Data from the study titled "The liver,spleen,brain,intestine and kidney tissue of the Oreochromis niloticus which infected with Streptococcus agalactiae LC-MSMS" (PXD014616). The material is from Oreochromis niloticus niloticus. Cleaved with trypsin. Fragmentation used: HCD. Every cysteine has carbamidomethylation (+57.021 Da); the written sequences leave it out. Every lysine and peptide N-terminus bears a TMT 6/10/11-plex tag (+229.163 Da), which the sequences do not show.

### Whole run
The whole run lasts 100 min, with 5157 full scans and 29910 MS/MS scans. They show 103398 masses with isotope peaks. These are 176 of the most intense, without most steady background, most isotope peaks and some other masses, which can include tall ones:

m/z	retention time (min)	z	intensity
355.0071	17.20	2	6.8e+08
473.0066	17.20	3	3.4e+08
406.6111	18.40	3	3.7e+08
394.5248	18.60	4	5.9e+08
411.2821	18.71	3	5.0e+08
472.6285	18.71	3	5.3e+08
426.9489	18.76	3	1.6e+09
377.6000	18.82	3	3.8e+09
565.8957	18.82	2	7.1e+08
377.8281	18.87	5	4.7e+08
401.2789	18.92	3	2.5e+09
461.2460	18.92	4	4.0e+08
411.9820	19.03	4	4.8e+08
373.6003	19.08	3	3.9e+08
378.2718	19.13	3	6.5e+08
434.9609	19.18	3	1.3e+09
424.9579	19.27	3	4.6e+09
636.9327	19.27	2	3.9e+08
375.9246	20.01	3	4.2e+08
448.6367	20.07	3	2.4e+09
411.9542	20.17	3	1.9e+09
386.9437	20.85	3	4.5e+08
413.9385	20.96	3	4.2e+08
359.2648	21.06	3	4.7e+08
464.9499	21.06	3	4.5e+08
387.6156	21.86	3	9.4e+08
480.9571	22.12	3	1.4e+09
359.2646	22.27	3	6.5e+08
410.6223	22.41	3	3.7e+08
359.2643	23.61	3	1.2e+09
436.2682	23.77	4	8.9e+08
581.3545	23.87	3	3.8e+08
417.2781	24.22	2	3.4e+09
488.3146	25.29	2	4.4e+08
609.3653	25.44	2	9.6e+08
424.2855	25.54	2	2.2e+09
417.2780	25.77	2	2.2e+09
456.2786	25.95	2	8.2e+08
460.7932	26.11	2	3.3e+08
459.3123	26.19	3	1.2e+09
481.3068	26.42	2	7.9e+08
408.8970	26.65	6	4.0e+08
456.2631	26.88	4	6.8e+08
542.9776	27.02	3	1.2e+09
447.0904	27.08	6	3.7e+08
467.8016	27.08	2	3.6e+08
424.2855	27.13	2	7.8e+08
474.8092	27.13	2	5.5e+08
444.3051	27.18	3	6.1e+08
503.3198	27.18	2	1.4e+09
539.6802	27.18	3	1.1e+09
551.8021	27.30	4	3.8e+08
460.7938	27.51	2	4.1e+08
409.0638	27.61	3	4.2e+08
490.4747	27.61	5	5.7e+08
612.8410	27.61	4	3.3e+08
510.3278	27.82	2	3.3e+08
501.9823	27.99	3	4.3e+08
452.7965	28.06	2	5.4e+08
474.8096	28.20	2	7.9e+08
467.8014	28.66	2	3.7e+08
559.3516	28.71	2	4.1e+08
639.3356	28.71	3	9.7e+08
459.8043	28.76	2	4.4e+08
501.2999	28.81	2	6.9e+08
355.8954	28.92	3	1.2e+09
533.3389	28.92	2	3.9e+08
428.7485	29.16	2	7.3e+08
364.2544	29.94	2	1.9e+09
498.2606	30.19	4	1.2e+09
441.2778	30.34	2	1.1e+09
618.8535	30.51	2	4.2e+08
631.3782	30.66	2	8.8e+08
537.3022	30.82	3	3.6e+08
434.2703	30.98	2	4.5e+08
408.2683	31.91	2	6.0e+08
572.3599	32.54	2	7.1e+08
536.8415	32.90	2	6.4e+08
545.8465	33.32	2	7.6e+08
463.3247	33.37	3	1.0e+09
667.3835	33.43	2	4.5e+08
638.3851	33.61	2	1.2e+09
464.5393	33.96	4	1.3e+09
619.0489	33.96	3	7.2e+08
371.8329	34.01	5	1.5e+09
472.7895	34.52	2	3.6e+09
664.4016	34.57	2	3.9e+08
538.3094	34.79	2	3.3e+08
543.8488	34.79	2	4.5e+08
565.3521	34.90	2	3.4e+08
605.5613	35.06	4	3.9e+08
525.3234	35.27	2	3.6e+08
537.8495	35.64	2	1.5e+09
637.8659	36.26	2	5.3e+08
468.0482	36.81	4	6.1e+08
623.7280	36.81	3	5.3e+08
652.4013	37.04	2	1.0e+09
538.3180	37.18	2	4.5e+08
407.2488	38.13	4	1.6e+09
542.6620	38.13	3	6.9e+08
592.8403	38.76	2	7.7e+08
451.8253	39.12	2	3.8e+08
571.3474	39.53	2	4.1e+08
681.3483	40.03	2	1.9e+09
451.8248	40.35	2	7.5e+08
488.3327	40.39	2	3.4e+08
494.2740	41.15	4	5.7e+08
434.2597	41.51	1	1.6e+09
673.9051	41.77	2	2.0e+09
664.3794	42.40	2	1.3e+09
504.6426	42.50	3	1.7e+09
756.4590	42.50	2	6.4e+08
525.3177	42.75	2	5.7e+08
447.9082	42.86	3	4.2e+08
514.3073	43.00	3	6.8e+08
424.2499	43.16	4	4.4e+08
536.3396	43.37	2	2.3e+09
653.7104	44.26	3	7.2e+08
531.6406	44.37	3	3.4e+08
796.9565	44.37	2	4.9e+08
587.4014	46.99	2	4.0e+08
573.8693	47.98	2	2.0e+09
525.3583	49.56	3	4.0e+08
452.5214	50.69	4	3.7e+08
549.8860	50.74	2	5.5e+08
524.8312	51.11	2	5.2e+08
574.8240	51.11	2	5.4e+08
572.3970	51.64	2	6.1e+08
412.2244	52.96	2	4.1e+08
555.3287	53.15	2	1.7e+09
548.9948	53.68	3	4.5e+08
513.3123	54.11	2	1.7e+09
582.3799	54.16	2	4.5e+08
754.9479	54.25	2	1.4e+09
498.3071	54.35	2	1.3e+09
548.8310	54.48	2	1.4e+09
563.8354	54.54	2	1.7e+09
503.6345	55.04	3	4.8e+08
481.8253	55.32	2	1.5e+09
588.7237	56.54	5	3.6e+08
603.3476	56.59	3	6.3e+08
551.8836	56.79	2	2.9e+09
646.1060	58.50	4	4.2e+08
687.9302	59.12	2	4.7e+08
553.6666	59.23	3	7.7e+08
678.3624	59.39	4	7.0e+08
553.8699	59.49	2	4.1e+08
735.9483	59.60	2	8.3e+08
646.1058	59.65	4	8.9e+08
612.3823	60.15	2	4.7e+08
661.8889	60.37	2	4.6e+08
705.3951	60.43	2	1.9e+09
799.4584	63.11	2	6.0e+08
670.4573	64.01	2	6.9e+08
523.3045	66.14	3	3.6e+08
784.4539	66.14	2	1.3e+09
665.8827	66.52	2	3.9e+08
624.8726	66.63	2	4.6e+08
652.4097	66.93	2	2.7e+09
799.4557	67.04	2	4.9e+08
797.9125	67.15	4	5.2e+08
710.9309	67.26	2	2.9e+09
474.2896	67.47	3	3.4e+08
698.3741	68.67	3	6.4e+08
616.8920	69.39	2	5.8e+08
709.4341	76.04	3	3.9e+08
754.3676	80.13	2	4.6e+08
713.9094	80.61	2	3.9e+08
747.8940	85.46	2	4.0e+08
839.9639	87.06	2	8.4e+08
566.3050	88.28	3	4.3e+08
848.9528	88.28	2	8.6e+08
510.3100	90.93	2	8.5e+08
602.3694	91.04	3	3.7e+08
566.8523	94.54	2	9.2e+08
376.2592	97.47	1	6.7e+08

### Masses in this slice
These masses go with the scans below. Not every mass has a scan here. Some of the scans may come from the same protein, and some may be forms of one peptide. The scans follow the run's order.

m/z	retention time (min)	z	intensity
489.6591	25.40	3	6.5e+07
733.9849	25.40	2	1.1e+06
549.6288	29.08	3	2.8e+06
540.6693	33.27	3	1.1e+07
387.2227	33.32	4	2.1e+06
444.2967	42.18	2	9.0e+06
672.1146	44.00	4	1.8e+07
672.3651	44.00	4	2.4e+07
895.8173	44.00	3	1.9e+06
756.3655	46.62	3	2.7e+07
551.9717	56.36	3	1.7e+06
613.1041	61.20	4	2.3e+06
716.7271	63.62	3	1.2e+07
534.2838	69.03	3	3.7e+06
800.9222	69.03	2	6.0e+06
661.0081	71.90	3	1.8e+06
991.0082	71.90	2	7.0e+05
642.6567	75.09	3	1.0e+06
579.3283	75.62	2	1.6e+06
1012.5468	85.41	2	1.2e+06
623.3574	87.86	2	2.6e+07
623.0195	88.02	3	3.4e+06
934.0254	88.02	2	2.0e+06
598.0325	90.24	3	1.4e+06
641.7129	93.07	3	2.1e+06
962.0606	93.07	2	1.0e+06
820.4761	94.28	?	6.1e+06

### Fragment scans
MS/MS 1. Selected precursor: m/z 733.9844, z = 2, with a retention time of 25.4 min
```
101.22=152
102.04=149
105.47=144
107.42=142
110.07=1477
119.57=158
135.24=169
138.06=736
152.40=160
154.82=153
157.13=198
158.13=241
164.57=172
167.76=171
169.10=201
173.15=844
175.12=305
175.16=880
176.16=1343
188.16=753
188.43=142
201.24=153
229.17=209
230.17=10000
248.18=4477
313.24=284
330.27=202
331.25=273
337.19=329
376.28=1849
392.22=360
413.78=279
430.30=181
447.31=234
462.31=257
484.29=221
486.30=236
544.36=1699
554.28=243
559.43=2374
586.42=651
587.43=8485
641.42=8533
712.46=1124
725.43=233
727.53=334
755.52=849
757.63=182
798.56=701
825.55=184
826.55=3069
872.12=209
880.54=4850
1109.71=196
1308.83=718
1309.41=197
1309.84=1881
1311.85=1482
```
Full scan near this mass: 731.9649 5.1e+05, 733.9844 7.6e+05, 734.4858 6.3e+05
Shortlist:
#1 KPAAPPAK 99%
Source protein: Large ribosomal subunit protein eL24 (RPL24, A0A669BNA5)
Annotated peaks:
169.10 PA internal
230.17 whole tag
337.19 PAAP internal
376.28 y1
413.78 b4(2+)
447.31 y2
462.31 b5(2+)
544.36 y3
559.43 a1
587.43 b1
641.42 y4
712.46 y5
727.53 a3
755.52 b3
798.56 a4
826.55 b4
880.54 y7

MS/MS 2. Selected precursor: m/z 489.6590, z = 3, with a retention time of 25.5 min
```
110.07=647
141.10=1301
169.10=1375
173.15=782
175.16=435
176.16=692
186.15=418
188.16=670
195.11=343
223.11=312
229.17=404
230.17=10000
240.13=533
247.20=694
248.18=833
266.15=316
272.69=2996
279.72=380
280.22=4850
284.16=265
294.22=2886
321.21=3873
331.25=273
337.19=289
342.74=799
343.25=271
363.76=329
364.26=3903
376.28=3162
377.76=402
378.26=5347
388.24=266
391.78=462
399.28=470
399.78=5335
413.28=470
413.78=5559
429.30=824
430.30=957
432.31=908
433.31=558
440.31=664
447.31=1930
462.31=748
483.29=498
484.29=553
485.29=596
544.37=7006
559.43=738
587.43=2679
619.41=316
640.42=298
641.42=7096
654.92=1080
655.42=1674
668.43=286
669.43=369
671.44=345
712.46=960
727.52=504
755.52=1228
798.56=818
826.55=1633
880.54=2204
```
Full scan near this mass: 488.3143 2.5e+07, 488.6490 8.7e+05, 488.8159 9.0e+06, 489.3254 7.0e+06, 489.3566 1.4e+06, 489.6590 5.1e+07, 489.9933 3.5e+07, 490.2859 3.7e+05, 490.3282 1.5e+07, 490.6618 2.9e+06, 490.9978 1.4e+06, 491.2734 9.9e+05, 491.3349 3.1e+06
The same neutral mass as scan 1, at another charge and at about the same time. The peaks in common include scan 1's b4(2+), b5(2+), y1, y2, y3, y4, y5 and y7.
Shortlist:
#1 KPAAPPAK 99%
Source protein: Large ribosomal subunit protein eL24 (RPL24, A0A669BNA5)
Annotated peaks:
141.10 PA-CO internal
169.10 PA internal
195.11 PP internal
230.17 whole tag
240.13 PAA internal
266.15 APP internal
272.69 y3(2+)
294.22 b1(2+)
321.21 y4(2+)
337.19 PAAP internal
342.74 b2(2+)
376.28 y1
378.26 b3(2+)
413.78 b4(2+)
429.30 y2-H2O
447.31 y2
462.31 b5(2+)
544.37 y3
559.43 a1
587.43 b1
641.42 y4
712.46 y5
727.52 a3
755.52 b3
798.56 a4
826.55 b4
880.54 y7

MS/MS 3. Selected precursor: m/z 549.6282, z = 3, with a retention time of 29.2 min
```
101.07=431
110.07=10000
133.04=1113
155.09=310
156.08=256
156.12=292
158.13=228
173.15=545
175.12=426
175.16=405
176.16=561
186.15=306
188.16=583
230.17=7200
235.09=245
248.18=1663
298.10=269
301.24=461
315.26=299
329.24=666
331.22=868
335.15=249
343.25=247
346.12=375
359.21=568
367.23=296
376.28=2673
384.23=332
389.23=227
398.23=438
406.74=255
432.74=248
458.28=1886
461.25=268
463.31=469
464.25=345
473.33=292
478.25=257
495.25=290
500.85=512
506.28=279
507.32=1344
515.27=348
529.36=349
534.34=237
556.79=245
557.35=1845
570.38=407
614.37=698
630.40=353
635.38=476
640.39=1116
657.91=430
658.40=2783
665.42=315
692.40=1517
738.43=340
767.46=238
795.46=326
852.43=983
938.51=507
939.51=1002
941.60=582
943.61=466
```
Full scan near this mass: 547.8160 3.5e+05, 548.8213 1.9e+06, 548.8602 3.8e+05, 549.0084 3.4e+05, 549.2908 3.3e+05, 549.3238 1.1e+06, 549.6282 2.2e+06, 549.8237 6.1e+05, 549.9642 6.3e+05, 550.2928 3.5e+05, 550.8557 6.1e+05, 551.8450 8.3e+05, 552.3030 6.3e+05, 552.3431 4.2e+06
Shortlist:
#1 VEVTHCGQMK 99%
Source protein: Protein argonaute-4 (EIF2C4, A0A669F282)
Annotated peaks:
101.07 imm Q
110.07 imm H
133.04 imm C(cam)
230.17 whole tag
298.10 HC internal
301.24 a1
329.24 b1
346.12 CGQ internal
376.28 y1
389.23 b5-H2O(2+)
398.23 b5(2+)
458.28 b2
478.25 b6(2+)
495.25 y6(2+)
507.32 y2
529.36 a3
557.35 b3
630.40 a4
635.38 y3
640.39 b4-H2O
658.40 b4
692.40 y4
767.46 a5
795.46 b5
852.43 y5

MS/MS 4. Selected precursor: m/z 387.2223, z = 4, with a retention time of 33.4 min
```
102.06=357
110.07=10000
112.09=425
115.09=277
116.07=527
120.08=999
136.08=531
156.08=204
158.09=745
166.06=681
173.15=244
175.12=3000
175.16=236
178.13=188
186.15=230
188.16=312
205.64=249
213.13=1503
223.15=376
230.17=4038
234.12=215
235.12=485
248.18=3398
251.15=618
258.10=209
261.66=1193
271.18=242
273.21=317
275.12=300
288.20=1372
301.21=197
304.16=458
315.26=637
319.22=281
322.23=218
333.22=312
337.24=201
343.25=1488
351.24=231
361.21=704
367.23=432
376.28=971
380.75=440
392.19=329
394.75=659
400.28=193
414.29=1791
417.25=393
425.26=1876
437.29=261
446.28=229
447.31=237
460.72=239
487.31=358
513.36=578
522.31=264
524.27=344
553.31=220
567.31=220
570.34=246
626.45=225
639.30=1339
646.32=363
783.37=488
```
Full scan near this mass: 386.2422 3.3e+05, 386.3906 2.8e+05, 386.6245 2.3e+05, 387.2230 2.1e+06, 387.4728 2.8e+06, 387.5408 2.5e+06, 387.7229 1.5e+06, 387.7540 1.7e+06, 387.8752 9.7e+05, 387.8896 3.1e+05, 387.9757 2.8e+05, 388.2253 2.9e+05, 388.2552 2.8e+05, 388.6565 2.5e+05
Shortlist:
#1 LAVLHHNDLER 99%
Source protein: Si:ch73-142c19.1 (fbxw12, I3KKN6)
Annotated peaks:
102.06 imm E
110.07 imm H
112.09 imm R-NH3
158.09 y1-NH3
175.12 y1
223.15 LH-CO internal
230.17 whole tag
251.15 LH internal
275.12 HH internal
304.16 y2
315.26 a1
343.25 b1
392.19 y6(2+)
414.29 b2
417.25 y3
460.72 y7(2+)
513.36 b3
626.45 b4
646.32 y5
783.37 y6

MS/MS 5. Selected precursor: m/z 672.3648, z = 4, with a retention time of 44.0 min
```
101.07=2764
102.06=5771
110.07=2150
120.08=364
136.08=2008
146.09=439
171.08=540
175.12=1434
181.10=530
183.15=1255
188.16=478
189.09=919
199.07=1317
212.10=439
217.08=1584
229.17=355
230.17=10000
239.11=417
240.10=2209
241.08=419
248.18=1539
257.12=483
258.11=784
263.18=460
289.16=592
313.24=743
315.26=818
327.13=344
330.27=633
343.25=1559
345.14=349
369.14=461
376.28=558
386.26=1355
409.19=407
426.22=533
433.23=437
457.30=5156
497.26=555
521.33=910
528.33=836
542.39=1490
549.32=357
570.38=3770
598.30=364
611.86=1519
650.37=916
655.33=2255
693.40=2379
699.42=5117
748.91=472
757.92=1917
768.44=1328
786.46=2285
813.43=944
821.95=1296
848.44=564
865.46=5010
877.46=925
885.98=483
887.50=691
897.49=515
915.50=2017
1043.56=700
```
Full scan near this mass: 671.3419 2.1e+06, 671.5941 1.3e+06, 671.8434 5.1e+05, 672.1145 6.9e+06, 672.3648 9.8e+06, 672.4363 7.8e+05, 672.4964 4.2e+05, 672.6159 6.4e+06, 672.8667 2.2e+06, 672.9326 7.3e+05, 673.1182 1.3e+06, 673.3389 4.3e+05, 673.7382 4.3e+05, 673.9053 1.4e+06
Shortlist:
#1 INLESEQQEYKPIGTAHNR picked at isotope +1 99%
Source protein: PDZ and LIM domain protein 3 (PDLIM3, A0A669EMM3)
Annotated peaks:
101.07 imm Q
102.06 imm E
110.07 imm H
136.08 imm Y
175.12 y1
189.09 ES-CO internal
199.07 ES-H2O internal
217.08 ES internal
230.17 whole tag
240.10 EQ-H2O internal
257.12 QQ internal
258.11 EQ internal
289.16 y2
315.26 a1
327.13 SEQ-H2O internal
343.25 b1
345.14 SEQ internal
409.19 y3-NH3
426.22 y3
433.23 y8(2+)
457.30 b2
497.26 y4
521.33 YK internal
542.39 a3
570.38 b3
598.30 y5
611.86 y9(2+)
650.37 EYK internal
655.33 y6
693.40 y10(2+)
699.42 b4
748.91 y11-H2O(2+)
757.92 y11(2+)
768.44 b5-H2O
786.46 b5
813.43 y12-NH3(2+)
821.95 y12(2+)
848.44 y8-NH3
865.46 y8
877.46 y13-NH3(2+)
885.98 y13(2+)
887.50 a6
897.49 b6-H2O
915.50 b6
1043.56 b7

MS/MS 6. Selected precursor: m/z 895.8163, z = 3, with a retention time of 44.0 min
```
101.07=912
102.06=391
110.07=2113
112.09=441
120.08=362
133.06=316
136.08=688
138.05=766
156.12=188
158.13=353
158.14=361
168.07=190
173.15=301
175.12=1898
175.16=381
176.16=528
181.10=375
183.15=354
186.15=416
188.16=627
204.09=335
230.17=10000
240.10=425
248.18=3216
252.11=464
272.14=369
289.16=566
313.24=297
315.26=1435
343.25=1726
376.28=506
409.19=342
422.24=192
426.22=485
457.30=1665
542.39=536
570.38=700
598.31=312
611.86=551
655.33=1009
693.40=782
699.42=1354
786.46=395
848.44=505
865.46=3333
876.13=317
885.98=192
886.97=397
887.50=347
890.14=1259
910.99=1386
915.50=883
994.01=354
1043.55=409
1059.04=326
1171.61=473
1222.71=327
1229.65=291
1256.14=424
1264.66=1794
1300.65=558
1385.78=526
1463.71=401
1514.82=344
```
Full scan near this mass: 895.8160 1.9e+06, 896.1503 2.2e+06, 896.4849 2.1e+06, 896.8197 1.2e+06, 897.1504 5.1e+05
Shortlist:
#1 INLESEQQEYKPIGTAHNR 99%
Source protein: PDZ and LIM domain protein 3 (PDLIM3, A0A669EMM3)
Annotated peaks:
101.07 imm Q
102.06 imm E
110.07 imm H
112.09 imm R-NH3
136.08 imm Y
175.12 y1
230.17 whole tag
252.11 HN internal
272.14 y2-NH3
289.16 y2
315.26 a1
343.25 b1
409.19 y3-NH3
426.22 y3
457.30 b2
542.39 a3
570.38 b3
598.31 y5
611.86 y9(2+)
655.33 y6
693.40 y10(2+)
699.42 b4
786.46 b5
848.44 y8-NH3
865.46 y8
885.98 y13(2+)
887.50 a6
890.14 p-NH3(3+)
910.99 b11(2+)
915.50 b6
994.01 y15(2+)
1043.55 b7
1171.61 b8
1222.71 y9
1300.65 b9
1385.78 y10
1463.71 b10
1514.82 y11

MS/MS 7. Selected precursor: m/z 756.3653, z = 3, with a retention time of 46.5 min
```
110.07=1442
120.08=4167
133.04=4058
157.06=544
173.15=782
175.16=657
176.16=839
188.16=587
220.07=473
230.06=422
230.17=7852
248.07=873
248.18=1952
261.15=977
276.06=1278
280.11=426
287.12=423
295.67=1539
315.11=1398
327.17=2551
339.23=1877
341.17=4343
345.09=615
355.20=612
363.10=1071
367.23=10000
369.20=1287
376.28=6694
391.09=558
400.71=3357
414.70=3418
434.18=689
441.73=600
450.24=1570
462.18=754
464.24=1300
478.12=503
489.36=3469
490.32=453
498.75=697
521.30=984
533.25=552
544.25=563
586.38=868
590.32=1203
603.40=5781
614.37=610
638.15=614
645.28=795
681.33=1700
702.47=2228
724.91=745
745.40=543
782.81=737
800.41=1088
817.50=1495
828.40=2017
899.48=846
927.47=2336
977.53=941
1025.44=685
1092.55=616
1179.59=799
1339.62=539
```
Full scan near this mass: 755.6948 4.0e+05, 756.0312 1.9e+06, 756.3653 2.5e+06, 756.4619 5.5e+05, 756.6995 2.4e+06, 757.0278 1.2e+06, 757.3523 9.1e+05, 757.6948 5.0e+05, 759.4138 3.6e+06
Shortlist:
#1 HPGCFVCSDCDVNLK picked at isotope +1 99%
Source protein: PDZ and LIM domain protein 3 (PDLIM3, A0A669EMM3)
Annotated peaks:
110.07 imm H
120.08 imm F
133.04 imm C(cam)
220.07 CS-CO internal
230.06 CS-H2O internal
230.17 whole tag
248.07 CS internal
261.15 b3(2+)
276.06 DC internal
315.11 PGC internal
339.23 a1
341.17 b4(2+)
345.09 CSD-H2O internal
363.10 CSD internal
367.23 b1
376.28 y1
391.09 DCD internal
414.70 b5(2+)
462.18 PGCF internal
464.24 b6(2+)
478.12 SDCD internal
489.36 y2
521.30 b3
544.25 b7(2+)
586.38 y3-NH3
603.40 y3
645.28 b9(2+)
681.33 b4
702.47 y4
782.81 b11(2+)
800.41 a5
817.50 y5
828.40 b5
899.48 a6
927.47 b6
977.53 y6
1092.55 y7
1179.59 y8
1339.62 y9

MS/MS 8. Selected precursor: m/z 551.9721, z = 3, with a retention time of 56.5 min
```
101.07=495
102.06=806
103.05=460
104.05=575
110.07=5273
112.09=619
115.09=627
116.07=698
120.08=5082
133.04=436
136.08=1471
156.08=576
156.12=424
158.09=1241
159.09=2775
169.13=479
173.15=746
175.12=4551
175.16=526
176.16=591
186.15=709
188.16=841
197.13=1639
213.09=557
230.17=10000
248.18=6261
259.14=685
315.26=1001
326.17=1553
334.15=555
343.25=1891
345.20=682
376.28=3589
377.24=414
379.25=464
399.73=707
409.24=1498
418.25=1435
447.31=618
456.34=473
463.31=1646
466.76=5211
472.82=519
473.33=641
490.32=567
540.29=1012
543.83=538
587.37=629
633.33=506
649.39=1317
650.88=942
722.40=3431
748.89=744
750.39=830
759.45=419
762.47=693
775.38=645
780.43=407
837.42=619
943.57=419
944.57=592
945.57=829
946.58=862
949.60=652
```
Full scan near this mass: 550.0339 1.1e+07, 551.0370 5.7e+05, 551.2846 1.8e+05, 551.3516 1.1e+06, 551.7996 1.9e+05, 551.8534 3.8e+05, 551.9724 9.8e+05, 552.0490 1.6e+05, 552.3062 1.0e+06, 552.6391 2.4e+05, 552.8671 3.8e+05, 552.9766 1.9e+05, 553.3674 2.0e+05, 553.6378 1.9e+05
Shortlist:
#1 DKDN[+0.9840]FWLTR 99%
Source protein: Actin-related protein 2 (ACTR2, I3IY81)
Annotated peaks:
112.09 imm R-NH3
120.08 imm F
158.09 y1-NH3
159.09 imm W
175.12 y1
230.17 whole tag
259.14 y2-NH3
345.20 b1
409.24 b3(2+)
466.76 b4(2+)
540.29 b5(2+)
633.33 b6(2+)
722.40 y5
837.42 y6

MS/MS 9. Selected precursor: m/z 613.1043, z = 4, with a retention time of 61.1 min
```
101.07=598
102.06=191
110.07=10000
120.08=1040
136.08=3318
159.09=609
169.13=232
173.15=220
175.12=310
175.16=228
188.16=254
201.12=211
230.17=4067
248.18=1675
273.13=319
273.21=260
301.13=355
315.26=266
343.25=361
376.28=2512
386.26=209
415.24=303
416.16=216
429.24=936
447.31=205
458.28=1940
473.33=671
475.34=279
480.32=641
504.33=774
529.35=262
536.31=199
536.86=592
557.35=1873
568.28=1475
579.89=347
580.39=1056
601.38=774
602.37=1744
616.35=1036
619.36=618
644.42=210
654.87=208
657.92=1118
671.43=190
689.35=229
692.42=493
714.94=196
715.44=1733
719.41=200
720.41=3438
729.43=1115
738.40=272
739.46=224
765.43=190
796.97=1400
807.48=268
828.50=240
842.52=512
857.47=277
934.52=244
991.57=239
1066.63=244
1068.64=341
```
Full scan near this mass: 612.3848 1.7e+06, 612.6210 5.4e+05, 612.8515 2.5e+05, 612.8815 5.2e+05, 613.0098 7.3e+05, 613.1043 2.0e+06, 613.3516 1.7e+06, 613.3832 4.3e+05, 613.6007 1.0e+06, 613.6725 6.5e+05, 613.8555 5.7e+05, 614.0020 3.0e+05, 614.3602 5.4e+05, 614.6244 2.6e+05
Shortlist:
#1 IDVYHYDIEIKPEK 99%
Source protein: Protein argonaute-4 (EIF2C4, A0A669F282)
Annotated peaks:
102.06 imm E
110.07 imm H
136.08 imm Y
230.17 whole tag
273.13 YH-CO internal
301.13 YH internal
315.26 a1
343.25 b1
376.28 y1
416.16 HYD internal
429.24 b5(2+)
458.28 b2
480.32 y4(2+)
529.35 a3
536.86 y5(2+)
557.35 b3
568.28 b7(2+)
601.38 y6(2+)
602.37 y3
657.92 y7(2+)
689.35 b9(2+)
692.42 a4
715.44 y8(2+)
720.41 b4
796.97 y9(2+)
857.47 b5

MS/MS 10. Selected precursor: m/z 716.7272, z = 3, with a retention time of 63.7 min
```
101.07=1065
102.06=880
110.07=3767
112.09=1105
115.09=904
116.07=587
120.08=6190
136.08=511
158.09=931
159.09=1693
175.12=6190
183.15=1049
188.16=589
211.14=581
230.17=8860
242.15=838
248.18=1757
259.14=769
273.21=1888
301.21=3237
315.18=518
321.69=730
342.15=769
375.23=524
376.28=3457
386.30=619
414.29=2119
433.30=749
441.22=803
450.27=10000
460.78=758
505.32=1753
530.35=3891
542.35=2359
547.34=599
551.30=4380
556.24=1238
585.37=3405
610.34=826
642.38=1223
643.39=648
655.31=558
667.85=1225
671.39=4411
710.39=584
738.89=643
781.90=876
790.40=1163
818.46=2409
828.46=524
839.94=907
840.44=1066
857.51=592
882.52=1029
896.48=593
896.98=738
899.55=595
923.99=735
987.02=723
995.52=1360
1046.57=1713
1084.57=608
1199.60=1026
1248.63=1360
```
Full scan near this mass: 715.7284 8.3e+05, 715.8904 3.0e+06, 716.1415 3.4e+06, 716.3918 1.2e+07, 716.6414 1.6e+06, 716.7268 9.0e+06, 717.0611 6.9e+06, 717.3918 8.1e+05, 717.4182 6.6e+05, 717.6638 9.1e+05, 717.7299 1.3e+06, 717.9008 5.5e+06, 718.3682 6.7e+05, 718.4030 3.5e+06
Shortlist:
#1 ALQEFIDSDGTRPIVTR picked at isotope +1 99%
Source protein: PDZ and LIM domain protein 3 (PDLIM3, A0A669EMM3)
Annotated peaks:
101.07 imm Q
102.06 imm E
112.09 imm R-NH3
120.08 imm F
158.09 y1-NH3
175.12 y1
183.15 PI-CO internal
211.14 PI internal
230.17 whole tag
242.15 LQ internal
259.14 y2-NH3
273.21 a1
301.21 b1
315.18 GTR internal
375.23 y3
386.30 a2
414.29 b2
450.27 y8(2+)
542.35 b3
551.30 y10(2+)
585.37 y5
671.39 b4
710.39 p-H2O(3+)
738.89 y13(2+)
781.90 b12(2+)
818.46 b5
882.52 y8-NH3
899.55 y8
923.99 y16(2+)
987.02 b16(2+)
1046.57 b7
1084.57 y10-NH3
1199.60 y11-NH3
1248.63 b9

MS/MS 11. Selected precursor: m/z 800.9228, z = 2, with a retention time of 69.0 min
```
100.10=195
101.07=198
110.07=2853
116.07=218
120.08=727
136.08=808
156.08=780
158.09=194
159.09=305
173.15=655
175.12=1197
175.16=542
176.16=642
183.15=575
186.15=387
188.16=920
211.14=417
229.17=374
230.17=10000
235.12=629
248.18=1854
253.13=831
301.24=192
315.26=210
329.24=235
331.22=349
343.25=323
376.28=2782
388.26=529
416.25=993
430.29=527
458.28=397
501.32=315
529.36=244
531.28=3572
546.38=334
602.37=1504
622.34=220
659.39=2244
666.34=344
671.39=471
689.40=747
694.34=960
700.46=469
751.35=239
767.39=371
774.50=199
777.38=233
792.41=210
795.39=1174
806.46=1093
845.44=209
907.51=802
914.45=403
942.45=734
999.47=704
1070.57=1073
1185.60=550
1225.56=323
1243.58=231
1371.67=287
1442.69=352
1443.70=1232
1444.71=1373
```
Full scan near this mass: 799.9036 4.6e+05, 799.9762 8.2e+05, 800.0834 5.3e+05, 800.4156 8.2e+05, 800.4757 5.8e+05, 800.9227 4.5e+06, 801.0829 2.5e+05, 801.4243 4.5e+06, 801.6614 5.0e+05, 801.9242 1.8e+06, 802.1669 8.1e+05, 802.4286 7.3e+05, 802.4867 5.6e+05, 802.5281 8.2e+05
Shortlist:
#1 WDYTFGPEK 99%
Source protein: Actin-related protein 2 (ACTR2, I3IY81)
Annotated peaks:
120.08 imm F
136.08 imm Y
159.09 imm W
230.17 whole tag
376.28 y1
388.26 a1
416.25 b1
531.28 b2
602.37 y3
659.39 y4
666.34 a3
694.34 b3
767.39 a4
777.38 b4-H2O
792.41 p-NH3(2+)
795.39 b4
806.46 y5
907.51 y6
942.45 b5
999.47 b6
1070.57 y7
1185.60 y8
1225.56 b8

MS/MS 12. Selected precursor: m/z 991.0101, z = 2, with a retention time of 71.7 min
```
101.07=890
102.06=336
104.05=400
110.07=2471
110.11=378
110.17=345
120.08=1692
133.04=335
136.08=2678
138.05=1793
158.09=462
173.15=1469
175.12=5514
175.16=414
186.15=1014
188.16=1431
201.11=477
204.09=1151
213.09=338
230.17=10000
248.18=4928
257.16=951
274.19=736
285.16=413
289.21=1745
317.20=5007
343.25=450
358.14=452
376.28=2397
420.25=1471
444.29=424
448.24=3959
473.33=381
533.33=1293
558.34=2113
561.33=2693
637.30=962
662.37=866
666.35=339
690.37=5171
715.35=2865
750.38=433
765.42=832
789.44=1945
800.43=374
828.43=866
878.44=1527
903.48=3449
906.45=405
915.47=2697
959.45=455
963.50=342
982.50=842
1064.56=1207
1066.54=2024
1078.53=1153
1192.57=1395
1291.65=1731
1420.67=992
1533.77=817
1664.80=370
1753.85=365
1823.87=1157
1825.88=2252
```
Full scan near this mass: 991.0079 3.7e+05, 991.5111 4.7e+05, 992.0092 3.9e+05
Shortlist:
#1 SMLEVNYPMENGIVR 99%
Source protein: Actin-related protein 2 (ACTR2, I3IY81)
Annotated peaks:
102.06 imm E
104.05 imm M
136.08 imm Y
158.09 y1-NH3
175.12 y1
230.17 whole tag
257.16 y2-NH3
274.19 y2
285.16 NGI internal
289.21 a1
317.20 b1
358.14 PME internal
420.25 a2
444.29 y4
448.24 b2
533.33 a3
558.34 y5
561.33 b3
662.37 a4
690.37 b4
789.44 b5
903.48 b6
915.47 y8
982.50 p-NH3(2+)
1066.54 b7
1078.53 y9
1192.57 y10
1291.65 y11
1533.77 y13
1664.80 y14

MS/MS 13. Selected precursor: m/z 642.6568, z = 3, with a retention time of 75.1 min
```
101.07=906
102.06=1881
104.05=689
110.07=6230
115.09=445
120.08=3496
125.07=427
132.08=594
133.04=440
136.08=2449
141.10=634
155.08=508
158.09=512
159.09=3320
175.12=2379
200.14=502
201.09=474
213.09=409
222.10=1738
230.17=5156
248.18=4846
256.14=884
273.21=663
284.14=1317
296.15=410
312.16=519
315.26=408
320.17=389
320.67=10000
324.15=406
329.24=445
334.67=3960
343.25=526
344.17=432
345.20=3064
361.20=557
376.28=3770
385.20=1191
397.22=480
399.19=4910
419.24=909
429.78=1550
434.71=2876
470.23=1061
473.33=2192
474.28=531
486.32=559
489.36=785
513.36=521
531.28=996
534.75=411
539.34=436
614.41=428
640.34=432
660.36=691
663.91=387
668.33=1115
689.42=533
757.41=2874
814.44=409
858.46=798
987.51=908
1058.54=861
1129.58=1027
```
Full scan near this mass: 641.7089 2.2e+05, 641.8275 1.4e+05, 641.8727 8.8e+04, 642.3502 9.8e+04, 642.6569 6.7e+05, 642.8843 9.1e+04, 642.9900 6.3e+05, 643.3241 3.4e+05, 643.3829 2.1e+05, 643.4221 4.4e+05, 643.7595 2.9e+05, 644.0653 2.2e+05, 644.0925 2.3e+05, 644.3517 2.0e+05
Shortlist:
#1 DWHEAAETPWLWR 99%
Source protein: Si:ch73-142c19.1 (fbxw12, I3KKN6)
Annotated peaks:
102.06 imm E
110.07 imm H
158.09 y1-NH3
159.09 imm W
175.12 y1
201.09 EA internal
230.17 whole tag
256.14 PW-CO internal
284.14 PW internal
296.15 WH-CO internal
324.15 WH internal
334.67 b3(2+)
344.17 y2-NH3
345.20 b1
361.20 y2
397.22 PWL internal
399.19 b4(2+)
434.71 b5(2+)
470.23 b6(2+)
474.28 y3
531.28 b2
534.75 b7(2+)
640.34 a3
660.36 y4
668.33 b3
757.41 y5
858.46 y6
987.51 y7
1058.54 y8
1129.58 y9

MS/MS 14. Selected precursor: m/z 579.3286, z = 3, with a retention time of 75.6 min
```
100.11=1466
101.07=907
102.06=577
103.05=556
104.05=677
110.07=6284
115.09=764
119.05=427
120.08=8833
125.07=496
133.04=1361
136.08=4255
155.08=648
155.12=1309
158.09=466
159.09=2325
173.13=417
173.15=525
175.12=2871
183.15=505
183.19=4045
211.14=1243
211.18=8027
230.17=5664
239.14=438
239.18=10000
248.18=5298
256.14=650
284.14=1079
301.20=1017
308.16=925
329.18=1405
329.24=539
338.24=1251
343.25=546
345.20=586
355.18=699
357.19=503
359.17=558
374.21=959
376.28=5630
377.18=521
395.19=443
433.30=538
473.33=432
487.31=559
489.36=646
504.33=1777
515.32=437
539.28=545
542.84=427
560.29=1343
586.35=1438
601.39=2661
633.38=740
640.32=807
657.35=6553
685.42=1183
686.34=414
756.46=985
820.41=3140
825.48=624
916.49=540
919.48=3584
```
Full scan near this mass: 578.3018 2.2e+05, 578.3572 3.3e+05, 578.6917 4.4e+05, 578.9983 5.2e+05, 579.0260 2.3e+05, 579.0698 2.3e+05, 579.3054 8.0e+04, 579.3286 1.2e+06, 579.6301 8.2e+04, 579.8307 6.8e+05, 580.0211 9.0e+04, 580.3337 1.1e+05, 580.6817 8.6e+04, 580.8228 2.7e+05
Shortlist:
#1 VWAVACFAPQK picked at isotope +1 99%
Source protein: Protein argonaute-4 (EIF2C4, A0A669F282)
Annotated peaks:
101.07 imm Q
120.08 imm F
133.04 imm C(cam)
159.09 imm W
230.17 whole tag
301.20 y3(2+)
329.24 b1
376.28 y1
487.31 y2-NH3
504.33 y2
515.32 b2
586.35 b3
601.39 y3
685.42 b4
756.46 b5
916.49 b6

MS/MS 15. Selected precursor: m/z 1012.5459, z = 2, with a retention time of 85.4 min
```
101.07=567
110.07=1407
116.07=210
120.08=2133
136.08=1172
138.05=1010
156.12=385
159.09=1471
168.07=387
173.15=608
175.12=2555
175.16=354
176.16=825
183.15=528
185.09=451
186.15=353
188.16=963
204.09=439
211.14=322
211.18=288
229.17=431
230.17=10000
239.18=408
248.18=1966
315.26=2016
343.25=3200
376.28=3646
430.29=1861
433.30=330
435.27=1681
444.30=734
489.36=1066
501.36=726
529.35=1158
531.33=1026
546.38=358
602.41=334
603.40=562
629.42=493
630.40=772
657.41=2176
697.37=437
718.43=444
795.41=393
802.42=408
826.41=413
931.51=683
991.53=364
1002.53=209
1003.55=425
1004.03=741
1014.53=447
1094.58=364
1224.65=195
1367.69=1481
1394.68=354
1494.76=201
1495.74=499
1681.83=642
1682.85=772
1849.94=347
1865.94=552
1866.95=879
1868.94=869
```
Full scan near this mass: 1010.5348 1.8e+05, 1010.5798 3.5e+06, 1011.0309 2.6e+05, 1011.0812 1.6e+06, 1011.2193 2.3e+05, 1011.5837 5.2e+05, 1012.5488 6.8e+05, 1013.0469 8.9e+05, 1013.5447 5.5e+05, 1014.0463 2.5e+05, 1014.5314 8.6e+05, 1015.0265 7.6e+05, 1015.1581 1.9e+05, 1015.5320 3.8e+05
Shortlist:
#1 LTSVWDNTMEELK 80%
Source protein: Tetraspanin (tspan34a, I3KNT4), if the peptide is right
Annotated peaks:
159.09 imm W
230.17 whole tag
315.26 a1
343.25 b1
376.28 y1
444.30 b2
489.36 y2
531.33 b3
602.41 a4
630.40 b4
931.51 b6
1004.03 p-NH3(2+)
1394.68 y9
1681.83 y12

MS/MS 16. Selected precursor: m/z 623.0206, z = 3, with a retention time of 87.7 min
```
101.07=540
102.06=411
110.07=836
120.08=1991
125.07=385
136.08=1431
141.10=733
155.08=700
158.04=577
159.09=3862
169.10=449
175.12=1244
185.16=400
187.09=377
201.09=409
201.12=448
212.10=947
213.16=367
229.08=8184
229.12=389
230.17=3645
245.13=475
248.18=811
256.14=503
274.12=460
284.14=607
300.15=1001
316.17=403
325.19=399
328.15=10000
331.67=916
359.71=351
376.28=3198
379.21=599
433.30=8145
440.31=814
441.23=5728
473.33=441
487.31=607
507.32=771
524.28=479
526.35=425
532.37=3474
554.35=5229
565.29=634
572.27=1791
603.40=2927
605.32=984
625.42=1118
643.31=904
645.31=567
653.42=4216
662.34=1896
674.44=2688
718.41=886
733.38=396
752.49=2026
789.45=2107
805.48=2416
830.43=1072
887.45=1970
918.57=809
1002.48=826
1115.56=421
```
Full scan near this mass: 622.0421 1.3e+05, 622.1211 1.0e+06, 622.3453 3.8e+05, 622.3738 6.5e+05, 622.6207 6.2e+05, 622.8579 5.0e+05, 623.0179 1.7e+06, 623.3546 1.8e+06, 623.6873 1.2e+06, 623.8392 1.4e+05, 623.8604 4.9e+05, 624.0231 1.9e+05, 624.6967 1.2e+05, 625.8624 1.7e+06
Shortlist:
#1 PLNVVLDGPAPWGFR 99%
Source protein: PDZ and LIM domain protein 3 (PDLIM3, A0A669EMM3)
Annotated peaks:
120.08 imm F
159.09 imm W
175.12 y1
230.17 whole tag
331.67 y5(2+)
379.21 y3
440.31 b2
526.35 a3
554.35 b3
565.29 y4
625.42 a4
645.31 y5-NH3
653.42 b4
662.34 y5
733.38 y6
752.49 b5
830.43 y7
887.45 y8
1002.48 y9
1115.56 y10

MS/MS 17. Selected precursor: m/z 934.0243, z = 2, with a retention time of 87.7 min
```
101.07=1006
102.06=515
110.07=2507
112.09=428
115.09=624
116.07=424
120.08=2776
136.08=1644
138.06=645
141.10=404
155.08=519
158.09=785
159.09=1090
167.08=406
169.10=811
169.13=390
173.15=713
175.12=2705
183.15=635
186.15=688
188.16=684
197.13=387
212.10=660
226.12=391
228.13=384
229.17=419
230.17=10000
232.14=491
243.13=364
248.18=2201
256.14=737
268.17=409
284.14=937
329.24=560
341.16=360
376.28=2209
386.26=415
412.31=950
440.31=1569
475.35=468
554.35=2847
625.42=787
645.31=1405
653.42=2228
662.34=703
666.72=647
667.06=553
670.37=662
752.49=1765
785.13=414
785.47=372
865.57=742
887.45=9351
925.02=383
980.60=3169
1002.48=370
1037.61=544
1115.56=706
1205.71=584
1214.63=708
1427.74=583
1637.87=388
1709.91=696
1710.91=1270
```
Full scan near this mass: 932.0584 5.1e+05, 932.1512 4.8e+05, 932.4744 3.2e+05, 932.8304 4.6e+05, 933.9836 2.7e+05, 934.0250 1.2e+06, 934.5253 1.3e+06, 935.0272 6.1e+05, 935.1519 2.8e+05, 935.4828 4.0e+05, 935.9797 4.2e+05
The same neutral mass as scan 16, at another charge and at about the same time. Recurring here: scan 16's b3, b4, b5, y1, y5, y8, y9 and y10.
Shortlist:
#1 PLNVVLDGPAPWGFR 99%
Source protein: PDZ and LIM domain protein 3 (PDLIM3, A0A669EMM3)
Annotated peaks:
112.09 imm R-NH3
120.08 imm F
141.10 PA-CO internal
155.08 GP internal
158.09 y1-NH3
159.09 imm W
169.10 PA internal
175.12 y1
226.12 GPA internal
228.13 LN internal
230.17 whole tag
256.14 PW-CO internal
284.14 PW internal
341.16 PWG internal
412.31 a2
440.31 b2
554.35 b3
625.42 a4
645.31 y5-NH3
653.42 b4
662.34 y5
752.49 b5
865.57 b6
887.45 y8
925.02 p-H2O(2+)
980.60 b7
1002.48 y9
1037.61 b8
1115.56 y10
1205.71 b10
1214.63 y11
1427.74 y13

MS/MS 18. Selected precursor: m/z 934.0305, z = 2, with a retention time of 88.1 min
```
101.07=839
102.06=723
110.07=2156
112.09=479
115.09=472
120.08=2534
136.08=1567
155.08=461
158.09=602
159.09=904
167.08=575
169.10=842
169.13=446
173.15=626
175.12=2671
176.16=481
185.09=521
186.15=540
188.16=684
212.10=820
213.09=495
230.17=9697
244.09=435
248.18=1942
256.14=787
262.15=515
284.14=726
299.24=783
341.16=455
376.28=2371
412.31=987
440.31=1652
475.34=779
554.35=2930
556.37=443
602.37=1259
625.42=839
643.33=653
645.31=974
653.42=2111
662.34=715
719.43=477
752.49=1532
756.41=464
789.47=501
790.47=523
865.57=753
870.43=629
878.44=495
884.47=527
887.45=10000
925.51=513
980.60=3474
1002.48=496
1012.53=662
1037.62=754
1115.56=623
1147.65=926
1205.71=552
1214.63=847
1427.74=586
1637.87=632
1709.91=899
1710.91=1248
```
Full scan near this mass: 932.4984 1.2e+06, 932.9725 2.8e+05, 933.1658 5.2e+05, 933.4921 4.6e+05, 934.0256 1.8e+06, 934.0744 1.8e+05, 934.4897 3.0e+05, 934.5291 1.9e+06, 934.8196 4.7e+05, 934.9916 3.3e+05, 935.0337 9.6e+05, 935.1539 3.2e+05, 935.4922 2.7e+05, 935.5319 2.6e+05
The same neutral mass as scan 16, at another charge and at about the same time. Shared peaks include scan 16's b3, b4, b5, y1, y5, y8, y9 and y10.
Shortlist:
#1 PLNVVLDGPAPWGFR 90%
Source protein: PDZ and LIM domain protein 3 (PDLIM3, A0A669EMM3)
Annotated peaks:
112.09 imm R-NH3
120.08 imm F
155.08 GP internal
158.09 y1-NH3
159.09 imm W
169.10 PA internal
175.12 y1
230.17 whole tag
256.14 PW-CO internal
284.14 PW internal
341.16 PWG internal
412.31 a2
440.31 b2
554.35 b3
625.42 a4
645.31 y5-NH3
653.42 b4
662.34 y5
752.49 b5
865.57 b6
870.43 y8-NH3
887.45 y8
925.51 p-NH3(2+)
980.60 b7
1002.48 y9
1037.62 b8
1115.56 y10
1205.71 b10
1214.63 y11
1427.74 y13

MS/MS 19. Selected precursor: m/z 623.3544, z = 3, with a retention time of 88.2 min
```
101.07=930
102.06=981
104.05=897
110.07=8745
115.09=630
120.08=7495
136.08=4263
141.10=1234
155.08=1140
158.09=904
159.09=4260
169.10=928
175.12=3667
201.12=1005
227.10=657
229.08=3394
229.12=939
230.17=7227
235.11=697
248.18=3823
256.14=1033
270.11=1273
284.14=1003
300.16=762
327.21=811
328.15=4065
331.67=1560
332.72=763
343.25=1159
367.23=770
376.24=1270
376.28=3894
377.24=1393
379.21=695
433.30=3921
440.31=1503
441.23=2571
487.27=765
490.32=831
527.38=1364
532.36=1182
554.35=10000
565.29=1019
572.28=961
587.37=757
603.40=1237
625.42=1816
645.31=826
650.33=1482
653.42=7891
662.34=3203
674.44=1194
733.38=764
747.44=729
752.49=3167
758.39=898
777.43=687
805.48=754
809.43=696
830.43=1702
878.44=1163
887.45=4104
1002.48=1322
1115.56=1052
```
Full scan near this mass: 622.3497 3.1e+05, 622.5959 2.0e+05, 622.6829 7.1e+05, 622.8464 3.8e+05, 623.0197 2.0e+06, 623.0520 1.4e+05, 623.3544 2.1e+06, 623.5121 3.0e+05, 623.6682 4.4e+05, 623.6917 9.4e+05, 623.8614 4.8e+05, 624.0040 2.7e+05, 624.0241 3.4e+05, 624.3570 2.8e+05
Shortlist:
#1 PLNVVLDGPAPWGFR picked at isotope +1 99%
Source protein: PDZ and LIM domain protein 3 (PDLIM3, A0A669EMM3)
Annotated peaks:
120.08 imm F
141.10 PA-CO internal
155.08 GP internal
158.09 y1-NH3
159.09 imm W
169.10 PA internal
175.12 y1
201.12 LD-CO internal
229.12 LD internal
230.17 whole tag
256.14 PW-CO internal
270.11 DGP internal
284.14 PW internal
331.67 y5(2+)
379.21 y3
440.31 b2
554.35 b3
565.29 y4
625.42 a4
645.31 y5-NH3
653.42 b4
662.34 y5
733.38 y6
752.49 b5
830.43 y7
887.45 y8
1002.48 y9
1115.56 y10

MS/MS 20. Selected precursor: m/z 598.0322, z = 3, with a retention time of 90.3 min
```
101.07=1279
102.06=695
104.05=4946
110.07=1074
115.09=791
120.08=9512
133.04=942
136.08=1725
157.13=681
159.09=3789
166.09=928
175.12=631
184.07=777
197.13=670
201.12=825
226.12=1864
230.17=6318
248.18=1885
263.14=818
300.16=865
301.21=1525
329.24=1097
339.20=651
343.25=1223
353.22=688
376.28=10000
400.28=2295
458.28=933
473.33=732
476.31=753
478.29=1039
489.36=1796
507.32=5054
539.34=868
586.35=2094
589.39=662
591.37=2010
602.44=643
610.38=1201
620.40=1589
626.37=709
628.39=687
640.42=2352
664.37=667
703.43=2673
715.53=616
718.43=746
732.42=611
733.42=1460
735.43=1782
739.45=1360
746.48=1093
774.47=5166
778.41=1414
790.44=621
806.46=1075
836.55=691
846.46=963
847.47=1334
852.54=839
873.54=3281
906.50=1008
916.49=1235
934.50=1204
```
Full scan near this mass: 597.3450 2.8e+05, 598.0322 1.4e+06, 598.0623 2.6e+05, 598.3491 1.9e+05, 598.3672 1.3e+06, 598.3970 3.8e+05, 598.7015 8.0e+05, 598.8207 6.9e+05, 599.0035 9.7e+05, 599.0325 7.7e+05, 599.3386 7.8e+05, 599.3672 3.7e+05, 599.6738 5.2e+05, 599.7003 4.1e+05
Shortlist:
#1 VFLGGAVLADIMK 99%
Source protein: Actin-related protein 2 (ACTR2, I3IY81)
Annotated peaks:
104.05 imm M
120.08 imm F
230.17 whole tag
300.16 LAD internal
329.24 b1
376.28 y1
476.31 b2
507.32 y2
589.39 b3
620.40 y3
703.43 b5
732.42 y12(2+)
735.43 y4
746.48 a6
774.47 b6
806.46 y5
873.54 b7

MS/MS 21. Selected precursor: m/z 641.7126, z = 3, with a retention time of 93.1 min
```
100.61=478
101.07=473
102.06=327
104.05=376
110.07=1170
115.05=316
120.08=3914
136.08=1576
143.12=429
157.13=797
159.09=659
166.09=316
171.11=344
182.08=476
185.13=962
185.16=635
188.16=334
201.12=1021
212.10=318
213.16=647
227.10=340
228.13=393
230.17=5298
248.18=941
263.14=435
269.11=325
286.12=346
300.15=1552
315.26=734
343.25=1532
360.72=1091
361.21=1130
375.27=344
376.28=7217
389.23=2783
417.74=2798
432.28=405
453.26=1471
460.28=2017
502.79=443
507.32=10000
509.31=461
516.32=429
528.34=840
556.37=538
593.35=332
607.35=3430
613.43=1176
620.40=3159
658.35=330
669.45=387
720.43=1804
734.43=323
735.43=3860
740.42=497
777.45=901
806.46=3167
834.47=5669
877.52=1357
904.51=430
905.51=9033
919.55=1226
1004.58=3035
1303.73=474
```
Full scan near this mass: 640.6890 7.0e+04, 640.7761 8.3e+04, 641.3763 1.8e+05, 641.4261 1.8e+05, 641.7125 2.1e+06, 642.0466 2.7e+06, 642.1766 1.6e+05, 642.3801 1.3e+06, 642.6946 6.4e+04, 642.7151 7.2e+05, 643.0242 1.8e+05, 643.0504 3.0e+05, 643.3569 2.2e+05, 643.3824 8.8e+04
Relative to scan 20, this peptide measures about 131.04 Da heavier. Recurring here: that scan's y1, y2, y3, y4 and y5. Shifted by that mass: scan 20's b1 to 460.28 (b2 here), b2 to 607.35 (b3 here), b3 to 720.43 (b4 here), b5 to 834.47 (b6 here), b6 to 905.51 (b7 here).
Shortlist:
#1 MVFLGGAVLADIMK 99%
Source protein: Actin-related protein 2 (ACTR2, I3IY81)
Annotated peaks:
104.05 imm M
115.05 GG internal
120.08 imm F
143.12 LG-CO internal
157.13 LA-CO internal
171.11 LG internal
185.13 LA internal
185.16 VL-CO internal
213.16 VL internal
228.13 LGG internal
230.17 whole tag
300.15 LAD internal
361.21 b1
376.28 y1
432.28 a2
460.28 b2
507.32 y2
593.35 y10-H2O(2+)
607.35 b3
620.40 y3
720.43 b4
735.43 y4
777.45 b5
806.46 y5
834.47 b6
877.52 a7
905.51 b7
919.55 y6
1004.58 b8
1303.73 b11

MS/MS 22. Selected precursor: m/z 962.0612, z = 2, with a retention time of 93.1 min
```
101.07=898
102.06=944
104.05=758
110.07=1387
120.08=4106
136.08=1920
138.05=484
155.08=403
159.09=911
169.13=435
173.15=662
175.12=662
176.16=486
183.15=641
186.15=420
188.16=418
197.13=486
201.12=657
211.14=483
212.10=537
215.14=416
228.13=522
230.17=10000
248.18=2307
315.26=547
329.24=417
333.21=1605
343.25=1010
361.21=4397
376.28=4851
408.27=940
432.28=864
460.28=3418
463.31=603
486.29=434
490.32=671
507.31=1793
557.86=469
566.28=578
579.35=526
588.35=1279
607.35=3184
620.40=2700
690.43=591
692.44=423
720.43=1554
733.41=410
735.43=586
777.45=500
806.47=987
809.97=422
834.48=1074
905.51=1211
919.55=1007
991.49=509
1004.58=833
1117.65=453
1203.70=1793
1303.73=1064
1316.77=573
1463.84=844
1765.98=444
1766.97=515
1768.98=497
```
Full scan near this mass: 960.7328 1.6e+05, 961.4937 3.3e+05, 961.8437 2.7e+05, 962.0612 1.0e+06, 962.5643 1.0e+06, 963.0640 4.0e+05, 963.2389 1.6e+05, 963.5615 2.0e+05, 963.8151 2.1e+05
Same neutral mass as scan 21, in a different charge state and at about the same time. Recurring here: that scan's b8, b11, y1, y2, y3, y4, y5 and y6.
Shortlist:
#1 MVFLGGAVLADIMK 99%
Source protein: Actin-related protein 2 (ACTR2, I3IY81)
Annotated peaks:
104.05 imm M
120.08 imm F
228.13 LGG internal
230.17 whole tag
333.21 a1
361.21 b1
376.28 y1
432.28 a2
460.28 b2
507.31 y2
579.35 a3
607.35 b3
620.40 y3
692.44 a4
720.43 b4
735.43 y4
777.45 b5
806.47 y5
834.48 b6
905.51 b7
919.55 y6
1004.58 b8
1203.70 y10
1303.73 b11
1316.77 y11
1463.84 y12

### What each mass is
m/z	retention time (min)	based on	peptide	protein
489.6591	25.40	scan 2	KPAAPPAK	RPL24
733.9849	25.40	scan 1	KPAAPPAK	RPL24
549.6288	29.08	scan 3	VEVTHCGQMK	EIF2C4
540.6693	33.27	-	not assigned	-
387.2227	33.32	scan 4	LAVLHHNDLER	fbxw12
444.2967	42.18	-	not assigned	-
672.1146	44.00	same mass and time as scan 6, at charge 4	INLESEQQEYKPIGTAHNR	PDLIM3
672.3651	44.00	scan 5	INLESEQQEYKPIGTAHNR picked at isotope +1	PDLIM3
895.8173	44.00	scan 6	INLESEQQEYKPIGTAHNR	PDLIM3
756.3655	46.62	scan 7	HPGCFVCSDCDVNLK picked at isotope +1	PDLIM3
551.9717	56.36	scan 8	DKDN[+0.9840]FWLTR	ACTR2
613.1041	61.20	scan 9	IDVYHYDIEIKPEK	EIF2C4
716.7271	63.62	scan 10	ALQEFIDSDGTRPIVTR picked at isotope +1	PDLIM3
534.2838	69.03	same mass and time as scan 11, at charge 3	WDYTFGPEK	ACTR2
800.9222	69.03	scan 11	WDYTFGPEK	ACTR2
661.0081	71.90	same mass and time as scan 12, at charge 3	SMLEVNYPMENGIVR	ACTR2
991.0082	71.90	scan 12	SMLEVNYPMENGIVR	ACTR2
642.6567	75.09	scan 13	DWHEAAETPWLWR	fbxw12
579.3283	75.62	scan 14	VWAVACFAPQK picked at isotope +1	EIF2C4
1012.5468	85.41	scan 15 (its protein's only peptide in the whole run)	LTSVWDNTMEELK (uncertain)	tspan34a, if the peptide is right (rests on one peptide)
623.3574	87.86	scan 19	PLNVVLDGPAPWGFR picked at isotope +1	PDLIM3
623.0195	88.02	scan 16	PLNVVLDGPAPWGFR	PDLIM3
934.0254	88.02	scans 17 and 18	PLNVVLDGPAPWGFR	PDLIM3
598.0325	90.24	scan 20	VFLGGAVLADIMK	ACTR2
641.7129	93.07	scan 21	MVFLGGAVLADIMK	ACTR2
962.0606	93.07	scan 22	MVFLGGAVLADIMK	ACTR2
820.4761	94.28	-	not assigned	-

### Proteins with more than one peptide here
- Scans 3, 9 and 14: 3 peptides of Protein argonaute-4 (EIF2C4, A0A669F282). These scans cover residues 44-57, 259-268 and 469-479 of its 888 residues.
- Scans 4 and 13: 2 peptides of Si:ch73-142c19.1 (fbxw12, I3KKN6). These scans cover residues 34-46 and 306-316 of its 483 residues.
- Scans 5, 6, 7, 10, 16, 17, 18 and 19: 4 peptides of PDZ and LIM domain protein 3 (PDLIM3, A0A669EMM3). These scans cover residues 2-16, 103-121, 207-223 and 265-279 of its 315 residues.
- Scans 8, 11, 12, 20, 21 and 22: 5 peptides of Actin-related protein 2 (ACTR2, I3IY81). These scans cover residues 71-85, 94-102 and 358-380 of its 399 residues.